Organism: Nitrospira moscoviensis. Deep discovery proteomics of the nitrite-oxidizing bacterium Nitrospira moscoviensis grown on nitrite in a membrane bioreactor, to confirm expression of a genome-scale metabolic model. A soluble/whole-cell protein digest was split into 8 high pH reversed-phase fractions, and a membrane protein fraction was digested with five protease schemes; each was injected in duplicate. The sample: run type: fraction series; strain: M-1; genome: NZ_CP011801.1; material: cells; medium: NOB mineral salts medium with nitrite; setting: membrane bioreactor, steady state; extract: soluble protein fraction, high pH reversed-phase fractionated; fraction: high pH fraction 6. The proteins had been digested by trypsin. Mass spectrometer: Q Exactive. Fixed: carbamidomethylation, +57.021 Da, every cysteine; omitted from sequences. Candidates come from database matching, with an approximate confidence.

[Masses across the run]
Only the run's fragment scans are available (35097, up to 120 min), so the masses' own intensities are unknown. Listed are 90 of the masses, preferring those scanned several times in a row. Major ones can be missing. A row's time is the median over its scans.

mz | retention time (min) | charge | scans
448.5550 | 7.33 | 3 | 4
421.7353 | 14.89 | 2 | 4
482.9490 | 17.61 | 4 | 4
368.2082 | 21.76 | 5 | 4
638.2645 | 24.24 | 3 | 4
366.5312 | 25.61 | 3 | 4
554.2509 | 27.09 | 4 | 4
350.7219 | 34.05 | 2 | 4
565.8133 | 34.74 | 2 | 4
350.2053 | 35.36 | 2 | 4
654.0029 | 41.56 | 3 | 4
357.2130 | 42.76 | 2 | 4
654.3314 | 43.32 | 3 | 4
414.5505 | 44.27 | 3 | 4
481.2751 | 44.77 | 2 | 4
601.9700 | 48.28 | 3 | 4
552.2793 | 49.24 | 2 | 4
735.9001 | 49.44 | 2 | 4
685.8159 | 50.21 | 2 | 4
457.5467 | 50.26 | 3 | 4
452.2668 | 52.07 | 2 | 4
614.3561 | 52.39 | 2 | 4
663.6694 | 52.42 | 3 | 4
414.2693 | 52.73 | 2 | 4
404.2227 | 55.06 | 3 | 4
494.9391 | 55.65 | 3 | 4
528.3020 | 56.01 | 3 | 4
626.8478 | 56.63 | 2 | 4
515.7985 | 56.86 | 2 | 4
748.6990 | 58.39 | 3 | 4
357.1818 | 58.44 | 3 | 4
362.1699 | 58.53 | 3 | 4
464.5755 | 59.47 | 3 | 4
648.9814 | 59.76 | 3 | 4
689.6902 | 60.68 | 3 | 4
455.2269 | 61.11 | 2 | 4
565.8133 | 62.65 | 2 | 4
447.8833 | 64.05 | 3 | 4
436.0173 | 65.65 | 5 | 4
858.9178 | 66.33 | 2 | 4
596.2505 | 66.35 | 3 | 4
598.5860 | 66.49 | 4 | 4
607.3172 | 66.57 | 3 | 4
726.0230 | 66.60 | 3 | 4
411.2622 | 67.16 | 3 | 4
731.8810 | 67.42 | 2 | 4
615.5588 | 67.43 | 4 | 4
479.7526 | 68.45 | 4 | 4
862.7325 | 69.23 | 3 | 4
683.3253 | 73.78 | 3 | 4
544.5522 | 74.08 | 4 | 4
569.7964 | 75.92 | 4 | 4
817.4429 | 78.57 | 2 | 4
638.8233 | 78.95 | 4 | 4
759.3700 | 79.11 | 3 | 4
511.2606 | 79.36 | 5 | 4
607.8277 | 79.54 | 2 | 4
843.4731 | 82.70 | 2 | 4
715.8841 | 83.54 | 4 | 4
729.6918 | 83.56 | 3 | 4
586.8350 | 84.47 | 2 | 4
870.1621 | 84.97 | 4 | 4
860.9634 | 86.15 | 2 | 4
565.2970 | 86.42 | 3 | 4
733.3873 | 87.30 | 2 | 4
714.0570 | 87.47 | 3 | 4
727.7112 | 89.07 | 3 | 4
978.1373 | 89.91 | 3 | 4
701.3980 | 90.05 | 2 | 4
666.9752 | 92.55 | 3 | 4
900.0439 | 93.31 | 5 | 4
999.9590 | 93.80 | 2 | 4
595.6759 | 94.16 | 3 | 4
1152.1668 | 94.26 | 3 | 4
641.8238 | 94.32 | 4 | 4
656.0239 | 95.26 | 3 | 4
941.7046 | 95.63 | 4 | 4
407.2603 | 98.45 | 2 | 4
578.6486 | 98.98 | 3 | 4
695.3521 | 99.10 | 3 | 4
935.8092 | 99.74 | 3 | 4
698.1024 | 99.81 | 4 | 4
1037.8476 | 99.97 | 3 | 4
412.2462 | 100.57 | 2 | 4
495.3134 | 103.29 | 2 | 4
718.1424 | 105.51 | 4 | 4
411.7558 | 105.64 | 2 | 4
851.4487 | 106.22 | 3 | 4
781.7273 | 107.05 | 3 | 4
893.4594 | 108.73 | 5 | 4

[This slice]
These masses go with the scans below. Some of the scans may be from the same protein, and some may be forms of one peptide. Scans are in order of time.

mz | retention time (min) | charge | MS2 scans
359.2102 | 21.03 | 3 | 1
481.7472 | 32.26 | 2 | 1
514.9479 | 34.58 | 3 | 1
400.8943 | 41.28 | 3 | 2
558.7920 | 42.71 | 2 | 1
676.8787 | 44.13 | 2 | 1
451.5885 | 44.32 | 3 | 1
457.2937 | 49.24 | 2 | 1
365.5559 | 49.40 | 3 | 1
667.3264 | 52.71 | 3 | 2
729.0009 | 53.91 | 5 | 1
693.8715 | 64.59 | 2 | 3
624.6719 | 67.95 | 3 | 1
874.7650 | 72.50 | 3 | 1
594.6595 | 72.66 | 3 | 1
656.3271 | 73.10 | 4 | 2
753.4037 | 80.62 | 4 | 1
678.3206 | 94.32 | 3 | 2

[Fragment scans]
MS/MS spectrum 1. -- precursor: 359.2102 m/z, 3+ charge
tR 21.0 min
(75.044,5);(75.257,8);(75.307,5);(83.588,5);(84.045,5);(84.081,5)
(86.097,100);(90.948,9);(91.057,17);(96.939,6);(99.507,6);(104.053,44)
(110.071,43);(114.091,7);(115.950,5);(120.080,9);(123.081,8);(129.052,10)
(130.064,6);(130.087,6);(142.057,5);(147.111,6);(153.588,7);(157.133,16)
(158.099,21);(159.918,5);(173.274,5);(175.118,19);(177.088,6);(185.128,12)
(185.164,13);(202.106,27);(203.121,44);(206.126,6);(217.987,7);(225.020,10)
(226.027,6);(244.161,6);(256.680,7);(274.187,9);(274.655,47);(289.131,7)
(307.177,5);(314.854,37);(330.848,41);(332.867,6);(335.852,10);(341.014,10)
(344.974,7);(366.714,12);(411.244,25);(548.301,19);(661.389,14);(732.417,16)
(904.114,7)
Assignment: MVIAIHHVR
Confidence: 99%
Competing matches: none
Fragment ions: 86.097 Imm-L/I, 104.053 Imm-M, 110.071 Imm-H, 157.133 internal-IA-28, 175.118 y1, 185.128 internal-IA, 203.121 a2, 206.126 y3^2, 274.187 y2, 274.655 y4^2, 366.714 y6^2, 411.244 y3, 548.301 y4, 661.389 y5, 732.417 y6

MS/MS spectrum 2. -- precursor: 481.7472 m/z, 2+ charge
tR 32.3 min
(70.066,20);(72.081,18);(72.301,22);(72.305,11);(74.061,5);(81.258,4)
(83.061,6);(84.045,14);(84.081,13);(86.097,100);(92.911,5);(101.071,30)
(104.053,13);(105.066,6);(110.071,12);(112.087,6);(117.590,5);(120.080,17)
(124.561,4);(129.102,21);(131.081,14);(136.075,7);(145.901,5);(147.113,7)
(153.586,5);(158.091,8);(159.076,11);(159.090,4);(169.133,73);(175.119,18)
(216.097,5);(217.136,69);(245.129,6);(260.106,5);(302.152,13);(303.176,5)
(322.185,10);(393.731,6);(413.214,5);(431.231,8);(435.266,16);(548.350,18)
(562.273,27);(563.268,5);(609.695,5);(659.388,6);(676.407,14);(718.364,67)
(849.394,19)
Assignment: IMGVMQAGR
Confidence: 99%
Competing matches: none
Fragment ions: 72.081 Imm-V, 84.045 Imm-Q-17, 86.097 Imm-L/I, 101.071 Imm-Q, 104.053 Imm-M, 112.087 Imm-R-17, 158.091 y1-17, 175.119 y1, 217.136 a2, 245.129 b2, 260.106 internal-MQ, 302.152 b3, 303.176 y3, 431.231 y4, 562.273 y5, 718.364 y7, 849.394 y8

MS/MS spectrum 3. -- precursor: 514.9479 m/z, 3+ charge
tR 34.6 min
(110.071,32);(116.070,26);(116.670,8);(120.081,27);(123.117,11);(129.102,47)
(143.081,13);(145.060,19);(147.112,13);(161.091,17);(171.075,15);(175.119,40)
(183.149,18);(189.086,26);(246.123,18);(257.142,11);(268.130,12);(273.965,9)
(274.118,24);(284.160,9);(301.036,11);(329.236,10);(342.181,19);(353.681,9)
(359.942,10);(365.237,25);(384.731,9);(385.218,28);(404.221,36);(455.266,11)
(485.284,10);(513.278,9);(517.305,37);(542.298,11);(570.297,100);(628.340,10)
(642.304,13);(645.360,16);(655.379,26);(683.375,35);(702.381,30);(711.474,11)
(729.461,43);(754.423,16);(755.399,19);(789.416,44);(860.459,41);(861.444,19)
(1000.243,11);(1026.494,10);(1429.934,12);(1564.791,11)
Assignment: RIDQGIASGQLTQR
Confidence: 99%
Competing matches: none
Fragment ions: 145.060 internal-SG, 175.119 y1, 257.142 b4^2, 385.218 b3, 404.221 y3, 485.284 a4, 513.278 b4, 517.305 y4, 542.298 a5, 570.297 b5, 628.340 y5-17, 645.360 y5, 683.375 b6, 702.381 y6, 754.423 b7, 789.416 y7, 860.459 y8

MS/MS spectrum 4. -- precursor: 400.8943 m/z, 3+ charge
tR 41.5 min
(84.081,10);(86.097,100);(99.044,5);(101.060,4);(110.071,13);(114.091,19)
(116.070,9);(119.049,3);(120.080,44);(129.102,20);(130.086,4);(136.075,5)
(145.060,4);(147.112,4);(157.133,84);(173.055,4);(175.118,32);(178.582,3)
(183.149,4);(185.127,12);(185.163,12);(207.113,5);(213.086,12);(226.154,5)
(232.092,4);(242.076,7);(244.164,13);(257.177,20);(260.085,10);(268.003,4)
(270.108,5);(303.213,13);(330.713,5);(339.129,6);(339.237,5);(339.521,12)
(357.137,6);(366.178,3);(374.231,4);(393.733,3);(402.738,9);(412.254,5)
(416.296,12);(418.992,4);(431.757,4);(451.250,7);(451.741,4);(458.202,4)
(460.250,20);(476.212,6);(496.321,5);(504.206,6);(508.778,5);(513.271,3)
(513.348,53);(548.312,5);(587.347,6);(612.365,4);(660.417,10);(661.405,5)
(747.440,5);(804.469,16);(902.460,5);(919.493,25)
Assignment: ALPDGSMIRLK
Confidence: 99%
Competing matches: none
Fragment ions: 84.081 Imm-K-17, 86.097 Imm-L/I, 129.102 y1-18, 130.086 y1-17, 145.060 internal-GS, 147.112 y1, 157.133 a2, 173.055 internal-DG, 185.127 b2, 213.086 internal-PD, 242.076 internal-DGS-18, 260.085 internal-DGS, 270.108 internal-PDG, 330.713 y5^2, 339.521 y9^3, 357.137 internal-PDGS, 374.231 y6^2, 393.733 y7-18^2, 402.738 y7^2, 416.296 y3, 451.250 y8-18^2, 451.741 y8-17^2, 460.250 y8^2, 508.778 y9^2, 660.417 y5, 747.440 y6, 804.469 y7, 902.460 y8-17, 919.493 y8

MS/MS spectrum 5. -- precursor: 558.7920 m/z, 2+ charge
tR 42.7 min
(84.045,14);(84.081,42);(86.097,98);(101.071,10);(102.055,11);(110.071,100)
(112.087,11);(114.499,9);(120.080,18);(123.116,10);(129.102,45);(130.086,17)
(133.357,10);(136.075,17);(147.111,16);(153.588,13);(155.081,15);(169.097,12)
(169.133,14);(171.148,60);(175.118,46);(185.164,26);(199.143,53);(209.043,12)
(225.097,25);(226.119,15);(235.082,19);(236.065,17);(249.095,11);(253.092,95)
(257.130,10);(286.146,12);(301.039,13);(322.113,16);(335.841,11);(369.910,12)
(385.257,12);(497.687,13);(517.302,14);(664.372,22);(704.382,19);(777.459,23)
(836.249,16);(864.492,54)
Assignment: DHSIFTLQR
Confidence: 99%
Competing matches: none
Fragment ions: 84.045 Imm-Q-17, 86.097 Imm-L/I, 101.071 Imm-Q, 110.071 Imm-H, 112.087 Imm-R-17, 120.080 Imm-F, 175.118 y1, 225.097 a2, 235.082 b2-18, 253.092 b2, 286.146 y2-17, 322.113 b3-18, 517.302 y4, 664.372 y5, 777.459 y6, 864.492 y7

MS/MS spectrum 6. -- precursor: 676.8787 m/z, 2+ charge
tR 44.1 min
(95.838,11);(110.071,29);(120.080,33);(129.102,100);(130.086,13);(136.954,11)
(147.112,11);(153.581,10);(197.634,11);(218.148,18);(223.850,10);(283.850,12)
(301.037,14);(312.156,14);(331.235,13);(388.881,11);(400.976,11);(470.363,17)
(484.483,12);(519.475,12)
Assignment: KFAAVTQEFIAK
Confidence: 90%
Competing matches: none
Fragment ions: 120.080 Imm-F, 129.102 y1-18, 130.086 y1-17, 147.112 y1, 218.148 y2, 331.235 y3

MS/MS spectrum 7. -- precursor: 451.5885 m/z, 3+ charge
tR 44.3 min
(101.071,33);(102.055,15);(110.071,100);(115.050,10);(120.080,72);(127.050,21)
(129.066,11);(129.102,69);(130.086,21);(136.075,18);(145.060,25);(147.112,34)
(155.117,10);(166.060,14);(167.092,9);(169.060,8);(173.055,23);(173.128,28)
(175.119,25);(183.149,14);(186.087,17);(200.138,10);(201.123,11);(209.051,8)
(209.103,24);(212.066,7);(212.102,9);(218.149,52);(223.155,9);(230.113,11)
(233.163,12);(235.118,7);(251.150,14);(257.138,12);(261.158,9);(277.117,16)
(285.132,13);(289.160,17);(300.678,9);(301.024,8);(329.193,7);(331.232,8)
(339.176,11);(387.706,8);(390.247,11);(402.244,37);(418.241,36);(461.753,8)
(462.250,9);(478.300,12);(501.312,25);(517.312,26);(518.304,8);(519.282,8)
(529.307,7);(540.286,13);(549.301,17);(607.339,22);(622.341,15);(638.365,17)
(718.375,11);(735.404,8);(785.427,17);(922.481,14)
The same neutral mass as scan 6, at another charge and at about the same time. Recurring here: that scan's y1, y2 and y3.
Assignment: KFAAVTQEFIAK
Confidence: 99%
Competing matches: none
Fragment ions: 101.071 Imm-Q, 102.055 Imm-E, 120.080 Imm-F, 129.102 y1-18, 130.086 y1-17, 147.112 y1, 200.138 y2-18, 201.123 y2-17, 218.149 y2, 300.678 b6-18^2, 329.193 b3-18, 331.232 y3, 390.247 a4, 418.241 b4, 478.300 y4, 517.312 b5, 607.339 y5, 718.375 y6-17, 735.404 y6

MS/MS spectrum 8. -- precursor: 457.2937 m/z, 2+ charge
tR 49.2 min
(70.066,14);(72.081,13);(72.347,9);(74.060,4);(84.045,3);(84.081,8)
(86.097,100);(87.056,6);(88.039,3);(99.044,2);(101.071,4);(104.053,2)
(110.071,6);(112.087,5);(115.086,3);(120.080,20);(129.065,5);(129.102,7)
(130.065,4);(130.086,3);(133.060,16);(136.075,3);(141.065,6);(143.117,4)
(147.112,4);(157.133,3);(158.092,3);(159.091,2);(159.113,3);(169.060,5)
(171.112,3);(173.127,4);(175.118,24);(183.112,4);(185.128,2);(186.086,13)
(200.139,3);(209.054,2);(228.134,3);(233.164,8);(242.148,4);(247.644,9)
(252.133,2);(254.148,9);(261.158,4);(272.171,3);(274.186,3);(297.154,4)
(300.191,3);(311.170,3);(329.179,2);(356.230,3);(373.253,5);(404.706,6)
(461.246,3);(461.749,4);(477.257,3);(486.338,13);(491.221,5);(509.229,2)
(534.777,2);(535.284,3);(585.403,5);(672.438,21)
Assignment: AGLSVLVVR
Confidence: 99%
Competing matches: none
Fragment ions: 72.081 Imm-V, 86.097 Imm-L/I, 101.071 a2, 112.087 Imm-R-17, 129.065 b2, 143.117 internal-GL-28, 158.092 y1-17, 171.112 internal-GL, 175.118 y1, 242.148 b3, 274.186 y2, 300.191 internal-LSV, 311.170 b4-18, 329.179 b4, 356.230 y3-17, 373.253 y3, 486.338 y4, 585.403 y5, 672.438 y6

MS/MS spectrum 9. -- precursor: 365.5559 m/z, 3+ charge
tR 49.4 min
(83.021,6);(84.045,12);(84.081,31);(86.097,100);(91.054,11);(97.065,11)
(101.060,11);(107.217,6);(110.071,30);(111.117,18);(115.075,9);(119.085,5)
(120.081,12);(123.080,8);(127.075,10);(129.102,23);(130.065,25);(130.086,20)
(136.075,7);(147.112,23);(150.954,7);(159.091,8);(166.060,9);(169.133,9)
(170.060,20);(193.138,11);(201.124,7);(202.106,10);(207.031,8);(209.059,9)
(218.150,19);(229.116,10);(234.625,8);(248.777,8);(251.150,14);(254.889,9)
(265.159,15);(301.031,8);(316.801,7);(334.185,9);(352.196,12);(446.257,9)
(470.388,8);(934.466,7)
Assignment: TLHLALDLAK
Confidence: 90%
Competing matches: none
Fragment ions: 84.081 Imm-K-17, 86.097 Imm-L/I, 110.071 Imm-H, 129.102 y1-18, 130.086 y1-17, 147.112 y1, 201.124 y2-17, 218.150 y2, 334.185 b3-18, 352.196 b3, 446.257 y4

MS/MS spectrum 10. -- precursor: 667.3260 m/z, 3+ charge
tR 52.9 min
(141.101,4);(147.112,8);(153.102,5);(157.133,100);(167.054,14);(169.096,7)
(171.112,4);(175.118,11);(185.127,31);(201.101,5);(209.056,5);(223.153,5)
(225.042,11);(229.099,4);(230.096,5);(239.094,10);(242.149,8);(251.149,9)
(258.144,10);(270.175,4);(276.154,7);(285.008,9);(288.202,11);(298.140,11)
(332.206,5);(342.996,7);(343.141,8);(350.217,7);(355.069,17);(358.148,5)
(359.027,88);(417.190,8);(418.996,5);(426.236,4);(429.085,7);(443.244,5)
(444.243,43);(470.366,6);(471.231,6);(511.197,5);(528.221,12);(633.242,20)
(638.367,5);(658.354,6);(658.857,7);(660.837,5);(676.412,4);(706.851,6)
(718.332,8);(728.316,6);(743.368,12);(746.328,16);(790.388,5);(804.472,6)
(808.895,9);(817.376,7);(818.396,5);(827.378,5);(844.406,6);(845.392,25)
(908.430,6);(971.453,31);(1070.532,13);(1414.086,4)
Assignment: AIGSMGYHIVPMNGQPAEK
Confidence: 99%
Competing matches: none
Fragment ions: 147.112 y1, 157.133 a2, 185.127 b2, 242.149 b3, 258.144 y2-18, 276.154 y2, 298.140 internal-PAE, 343.141 internal-PMN, 350.217 internal-HIV, 358.148 internal-GYH, 426.236 y4-18, 444.243 y4, 471.231 internal-GYHI, 528.221 internal-PMNGQ, 660.837 y12^2, 743.368 y7, 818.396 b16-18^2, 908.430 y17^2, 971.453 y9, 1070.532 y10

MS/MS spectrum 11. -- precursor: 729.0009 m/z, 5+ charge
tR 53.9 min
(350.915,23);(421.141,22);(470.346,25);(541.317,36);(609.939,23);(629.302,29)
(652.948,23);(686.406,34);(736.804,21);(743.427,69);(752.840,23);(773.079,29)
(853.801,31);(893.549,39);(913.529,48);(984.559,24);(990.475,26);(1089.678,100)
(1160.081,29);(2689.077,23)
Assignment: LQPNKPNKPNKQEKPLLGITM(+15.99)GDPAGIGPEVITK isolated at M+2
Confidence: 30%
Competing matches: LQPNKPN(+0.98)KPNKQEKPLLGITM(+15.99)GDPAGIGPEVITK isolated at M+1 (prob. 10%); LQPNKPNKPN(+0.98)KQEKPLLGITM(+15.99)GDPAGIGPEVITK isolated at M+1 (prob. 10%); LQPN(+0.98)KPNKPNKQEKPLLGITM(+15.99)GDPAGIGPEVITK isolated at M+1 (prob. 5%)
The extra dalton could be deamidation or an isotope peak.
Fragment ions (top candidate): 541.317 y11^2, 686.406 y6, 743.427 y7, 913.529 y9, 984.559 y10

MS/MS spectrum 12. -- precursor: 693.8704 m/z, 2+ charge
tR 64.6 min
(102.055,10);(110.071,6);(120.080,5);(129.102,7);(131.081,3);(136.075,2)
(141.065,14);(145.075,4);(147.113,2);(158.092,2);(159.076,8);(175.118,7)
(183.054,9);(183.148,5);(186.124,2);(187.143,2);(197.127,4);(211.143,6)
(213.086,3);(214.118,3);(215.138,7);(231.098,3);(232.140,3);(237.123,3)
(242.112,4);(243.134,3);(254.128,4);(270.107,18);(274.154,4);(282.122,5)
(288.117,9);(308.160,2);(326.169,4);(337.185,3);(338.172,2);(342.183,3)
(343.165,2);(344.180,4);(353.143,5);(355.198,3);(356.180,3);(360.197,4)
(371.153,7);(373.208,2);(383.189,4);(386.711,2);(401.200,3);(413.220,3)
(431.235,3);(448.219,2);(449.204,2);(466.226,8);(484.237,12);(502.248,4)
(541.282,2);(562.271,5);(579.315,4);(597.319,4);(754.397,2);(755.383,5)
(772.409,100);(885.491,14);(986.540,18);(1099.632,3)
Assignment: GTELTIPIMAQGR
Confidence: 99%
Competing matches: none
Fragment ions: 102.055 Imm-E, 131.081 a2, 141.065 b2-18, 158.092 y1-17, 159.076 b2, 175.118 y1, 183.148 internal-IP-28, 187.143 internal-LT-28, 197.127 internal-LT-18, 211.143 internal-IP, 213.086 internal-TE-18, 215.138 internal-LT, 231.098 internal-TE, 232.140 y2, 243.134 internal-EL, 270.107 b3-18, 288.117 b3, 326.169 internal-TEL-18, 342.183 internal-PIM, 344.180 internal-TEL, 360.197 y3, 373.208 a4, 383.189 b4-18, 386.711 y7^2, 401.200 b4, 413.220 y4-18, 431.235 y4, 484.237 b5-18, 502.248 b5, 541.282 internal-PIMAQ, 562.271 y5, 597.319 b6-18, 755.383 y7-17, 772.409 y7, 885.491 y8, 986.540 y9, 1099.632 y10

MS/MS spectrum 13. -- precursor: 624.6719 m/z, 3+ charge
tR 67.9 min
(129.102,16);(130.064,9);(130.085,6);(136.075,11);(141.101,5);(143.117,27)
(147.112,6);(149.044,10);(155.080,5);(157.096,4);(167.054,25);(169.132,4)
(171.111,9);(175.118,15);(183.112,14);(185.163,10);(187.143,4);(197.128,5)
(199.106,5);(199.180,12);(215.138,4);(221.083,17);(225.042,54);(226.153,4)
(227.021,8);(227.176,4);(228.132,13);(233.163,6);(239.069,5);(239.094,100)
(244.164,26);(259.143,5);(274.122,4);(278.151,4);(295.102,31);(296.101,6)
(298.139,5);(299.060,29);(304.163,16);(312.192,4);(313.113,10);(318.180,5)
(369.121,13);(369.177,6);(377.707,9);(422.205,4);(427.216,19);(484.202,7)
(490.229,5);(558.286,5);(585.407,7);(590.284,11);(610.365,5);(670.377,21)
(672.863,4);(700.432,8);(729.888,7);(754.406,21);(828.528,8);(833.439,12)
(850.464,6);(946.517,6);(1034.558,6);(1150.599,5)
Assignment: not identified

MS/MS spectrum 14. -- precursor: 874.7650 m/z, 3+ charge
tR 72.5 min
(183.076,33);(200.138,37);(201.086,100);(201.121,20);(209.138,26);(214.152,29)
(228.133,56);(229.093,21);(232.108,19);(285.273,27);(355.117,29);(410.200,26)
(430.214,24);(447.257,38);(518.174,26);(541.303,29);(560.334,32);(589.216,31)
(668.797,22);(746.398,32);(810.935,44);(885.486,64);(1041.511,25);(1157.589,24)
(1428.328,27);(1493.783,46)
Assignment: EAINLAGCHYPGHTELLADLTQAK
Confidence: 90%
Competing matches: none
Fragment ions: 183.076 b2-18, 200.138 y2-18, 201.086 b2, 201.121 y2-17, 228.133 internal-IN, 355.117 internal-GCH, 410.200 b4-18, 447.257 y4, 541.303 b5, 560.334 y5, 746.398 y7, 1041.511 y19^2, 1493.783 y14

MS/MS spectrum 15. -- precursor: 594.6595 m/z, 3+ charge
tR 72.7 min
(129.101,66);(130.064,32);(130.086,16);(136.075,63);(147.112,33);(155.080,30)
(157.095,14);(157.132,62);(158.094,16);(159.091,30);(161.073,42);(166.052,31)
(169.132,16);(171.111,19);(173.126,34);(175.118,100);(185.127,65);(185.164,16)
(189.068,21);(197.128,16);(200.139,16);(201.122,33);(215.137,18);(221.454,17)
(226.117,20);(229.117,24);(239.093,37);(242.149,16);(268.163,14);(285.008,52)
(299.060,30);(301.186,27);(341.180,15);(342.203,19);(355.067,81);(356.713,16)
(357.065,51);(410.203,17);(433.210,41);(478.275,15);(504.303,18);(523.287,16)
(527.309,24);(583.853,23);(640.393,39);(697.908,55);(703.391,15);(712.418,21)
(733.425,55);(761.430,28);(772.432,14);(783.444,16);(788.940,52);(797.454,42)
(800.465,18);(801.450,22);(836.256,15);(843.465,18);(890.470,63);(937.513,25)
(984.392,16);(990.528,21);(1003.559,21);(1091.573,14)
Assignment: GMQADLLVIEGNPLRR
Confidence: 99%
Competing matches: none
Fragment ions: 158.094 y1-17, 161.073 a2, 175.118 y1, 189.068 b2, 342.203 internal-DLL, 356.713 y6^2, 527.309 y9^2, 583.853 y10^2, 640.393 y11^2, 697.908 y12^2, 712.418 y6, 733.425 y13^2, 788.940 y14-17^2, 797.454 y14^2, 937.513 y8-17

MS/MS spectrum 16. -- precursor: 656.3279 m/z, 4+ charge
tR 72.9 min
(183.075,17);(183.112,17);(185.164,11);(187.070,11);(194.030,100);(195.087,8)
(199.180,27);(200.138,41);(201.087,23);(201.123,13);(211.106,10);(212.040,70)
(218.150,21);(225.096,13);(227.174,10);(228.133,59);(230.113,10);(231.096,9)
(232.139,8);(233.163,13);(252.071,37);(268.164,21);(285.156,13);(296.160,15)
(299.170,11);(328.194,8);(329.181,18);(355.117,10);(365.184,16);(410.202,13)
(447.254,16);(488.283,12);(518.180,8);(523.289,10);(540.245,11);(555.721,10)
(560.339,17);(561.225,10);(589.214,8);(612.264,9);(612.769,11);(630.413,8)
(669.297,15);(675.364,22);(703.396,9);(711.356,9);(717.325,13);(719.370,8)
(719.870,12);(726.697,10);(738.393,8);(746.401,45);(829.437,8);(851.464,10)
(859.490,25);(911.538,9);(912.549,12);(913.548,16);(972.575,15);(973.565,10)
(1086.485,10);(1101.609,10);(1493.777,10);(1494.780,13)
Same neutral mass as scan 14, in a different charge state and at about the same time. The peaks in common include that scan's b2, y4, y5, y7 and y14.
Assignment: EAINLAGCHYPGHTELLADLTQAK
Confidence: 90%
Competing matches: none
Fragment ions: 183.075 b2-18, 200.138 y2-18, 201.087 b2, 201.123 y2-17, 218.150 y2, 296.160 b3-18, 299.170 internal-AIN, 328.194 y3-18, 329.181 y3-17, 355.117 internal-GCH, 410.202 b4-18, 447.254 y4, 518.180 internal-GCHY, 523.289 b5-18, 560.339 y5, 675.364 y6, 738.393 y14-18^2, 746.401 y7, 859.490 y8, 972.575 y9, 1101.609 y10, 1493.777 y14, 1494.780 y14 13C

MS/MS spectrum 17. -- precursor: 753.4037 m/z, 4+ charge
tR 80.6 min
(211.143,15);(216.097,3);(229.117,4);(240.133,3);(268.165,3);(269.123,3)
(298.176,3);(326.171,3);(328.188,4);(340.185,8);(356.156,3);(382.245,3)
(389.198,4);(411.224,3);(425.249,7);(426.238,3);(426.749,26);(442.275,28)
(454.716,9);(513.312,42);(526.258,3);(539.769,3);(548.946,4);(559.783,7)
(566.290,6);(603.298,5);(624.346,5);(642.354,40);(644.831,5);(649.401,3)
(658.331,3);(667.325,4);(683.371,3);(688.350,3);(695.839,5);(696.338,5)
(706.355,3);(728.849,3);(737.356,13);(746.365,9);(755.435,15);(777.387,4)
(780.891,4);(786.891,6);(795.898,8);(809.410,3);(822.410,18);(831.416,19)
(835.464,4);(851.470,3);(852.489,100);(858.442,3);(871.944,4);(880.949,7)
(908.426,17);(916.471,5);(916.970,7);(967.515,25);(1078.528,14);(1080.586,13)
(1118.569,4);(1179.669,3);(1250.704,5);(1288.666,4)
Assignment: AVPVKDHEAMPLSQGTVAVLDPLEAPLGR
Confidence: 99%
Competing matches: none
Fragment ions: 211.143 internal-PL, 216.097 internal-SQ, 229.117 internal-LD, 268.165 b3, 298.176 internal-PLS, 326.171 internal-LDP, 328.188 internal-VLD, 340.185 internal-PLE, 411.224 internal-PLEA, 425.249 y4-17, 426.749 y8^2, 442.275 y4, 513.312 y5, 539.769 b10^2, 624.346 y6-18, 642.354 y6, 644.831 b12^2, 688.350 b13^2, 755.435 y7, 780.891 b15^2, 822.410 b16-18^2, 831.416 b16^2, 835.464 y8-17, 852.489 y8, 858.442 b8-18, 871.944 b17-18^2, 880.949 b17^2, 916.471 b18^2, 916.970 b18^2 13C, 967.515 y9, 1078.528 b10, 1179.669 y11, 1250.704 y12, 1288.666 b12

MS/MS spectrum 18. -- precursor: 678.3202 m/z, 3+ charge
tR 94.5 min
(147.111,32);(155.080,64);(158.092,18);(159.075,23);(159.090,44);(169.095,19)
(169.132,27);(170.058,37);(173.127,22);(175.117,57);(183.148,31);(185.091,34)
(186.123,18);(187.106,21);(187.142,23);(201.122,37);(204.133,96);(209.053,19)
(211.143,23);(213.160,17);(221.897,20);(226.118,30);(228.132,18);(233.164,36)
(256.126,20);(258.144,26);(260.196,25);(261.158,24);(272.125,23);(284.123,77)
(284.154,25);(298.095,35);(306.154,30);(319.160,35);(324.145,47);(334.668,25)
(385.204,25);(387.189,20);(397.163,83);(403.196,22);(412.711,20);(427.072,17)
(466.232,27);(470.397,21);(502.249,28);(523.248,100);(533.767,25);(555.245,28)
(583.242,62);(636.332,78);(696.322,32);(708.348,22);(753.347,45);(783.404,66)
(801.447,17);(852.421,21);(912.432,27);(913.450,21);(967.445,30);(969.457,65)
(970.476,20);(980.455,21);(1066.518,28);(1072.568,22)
Assignment: VCHWLGVDPGEFLGFDGK
Confidence: 99%
Competing matches: none
Fragment ions: 147.111 y1, 155.080 internal-PG, 159.090 Imm-W, 186.123 y2-18, 187.106 y2-17, 204.133 y2, 233.164 internal-FL-28, 261.158 internal-FL, 272.125 internal-GVD, 284.123 internal-PGE, 298.095 internal-CH, 319.160 y3, 324.145 internal-HW, 385.204 internal-LGVD, 397.163 b3, 466.232 y4, 523.248 y5, 533.767 y10^2, 555.245 a4, 583.242 b4, 636.332 y6, 696.322 b5, 753.347 b6, 783.404 y7, 852.421 b7, 912.432 y8, 967.445 b8, 969.457 y9, 1066.518 y10

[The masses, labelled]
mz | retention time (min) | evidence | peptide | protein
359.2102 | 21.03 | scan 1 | MVIAIHHVR | Putative Imidazolonepropionase (A0A0K2G946)
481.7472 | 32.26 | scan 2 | IMGVMQAGR | Putative Imidazolonepropionase (A0A0K2G946)
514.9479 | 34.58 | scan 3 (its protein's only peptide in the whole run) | RIDQGIASGQLTQR | Uncharacterized protein (A0A0K2G931) (rests on one peptide)
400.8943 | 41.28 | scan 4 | ALPDGSMIRLK | Multidrug efflux system protein (A0A0K2G6J6)
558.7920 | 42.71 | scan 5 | DHSIFTLQR | Putative Imidazolonepropionase (A0A0K2G946)
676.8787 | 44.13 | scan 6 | KFAAVTQEFIAK | Multidrug efflux system protein (A0A0K2G6J6)
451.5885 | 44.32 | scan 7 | KFAAVTQEFIAK | Multidrug efflux system protein (A0A0K2G6J6)
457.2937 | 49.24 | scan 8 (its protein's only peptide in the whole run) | AGLSVLVVR | Putative Universal stress protein (A0A0K2GH84) (rests on one peptide)
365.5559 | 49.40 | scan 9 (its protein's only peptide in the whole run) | TLHLALDLAK | mmgB (rests on one peptide)
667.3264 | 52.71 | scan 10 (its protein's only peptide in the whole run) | AIGSMGYHIVPMNGQPAEK | Uncharacterized protein (A0A0K2GCF0) (rests on one peptide)
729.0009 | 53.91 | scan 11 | LQPNKPNKPNKQEKPLLGITM(+15.99)GDPAGIGPEVITK isolated at M+2 (only a guess) | pdxA, if the peptide is right
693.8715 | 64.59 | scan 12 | GTELTIPIMAQGR | Multidrug efflux system protein (A0A0K2G6J6)
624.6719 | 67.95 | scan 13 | no label | -
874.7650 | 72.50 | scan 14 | EAINLAGCHYPGHTELLADLTQAK | pdxA
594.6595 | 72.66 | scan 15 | GMQADLLVIEGNPLRR | Putative Imidazolonepropionase (A0A0K2G946)
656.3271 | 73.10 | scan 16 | EAINLAGCHYPGHTELLADLTQAK | pdxA
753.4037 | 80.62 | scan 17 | AVPVKDHEAMPLSQGTVAVLDPLEAPLGR | pdxA
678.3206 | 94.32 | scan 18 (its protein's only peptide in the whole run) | VCHWLGVDPGEFLGFDGK | Helix-turn-helix domain protein (A0A0K2GFG3) (rests on one peptide)

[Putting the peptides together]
- Scans 1, 2, 5 and 15: 4 peptides of Putative Imidazolonepropionase (NITMOv2_1037, A0A0K2G946). These scans cover residues 1-9, 112-120, 360-375 and 385-393 of its 402 residues.
- Scans 4, 6, 7 and 12: 3 peptides of Multidrug efflux system protein (NITMOv2_0025, A0A0K2G6J6). These scans cover residues 229-241, 255-265 and 691-702 of its 1084 residues.
- Scans 14, 16 and 17: 2 peptides of 4-hydroxythreonine-4-phosphate dehydrogenase (pdxA, A0A0K2G7I5). These scans cover residues 71-99 and 140-163 of its 350 residues. Scan 11 may belong here too.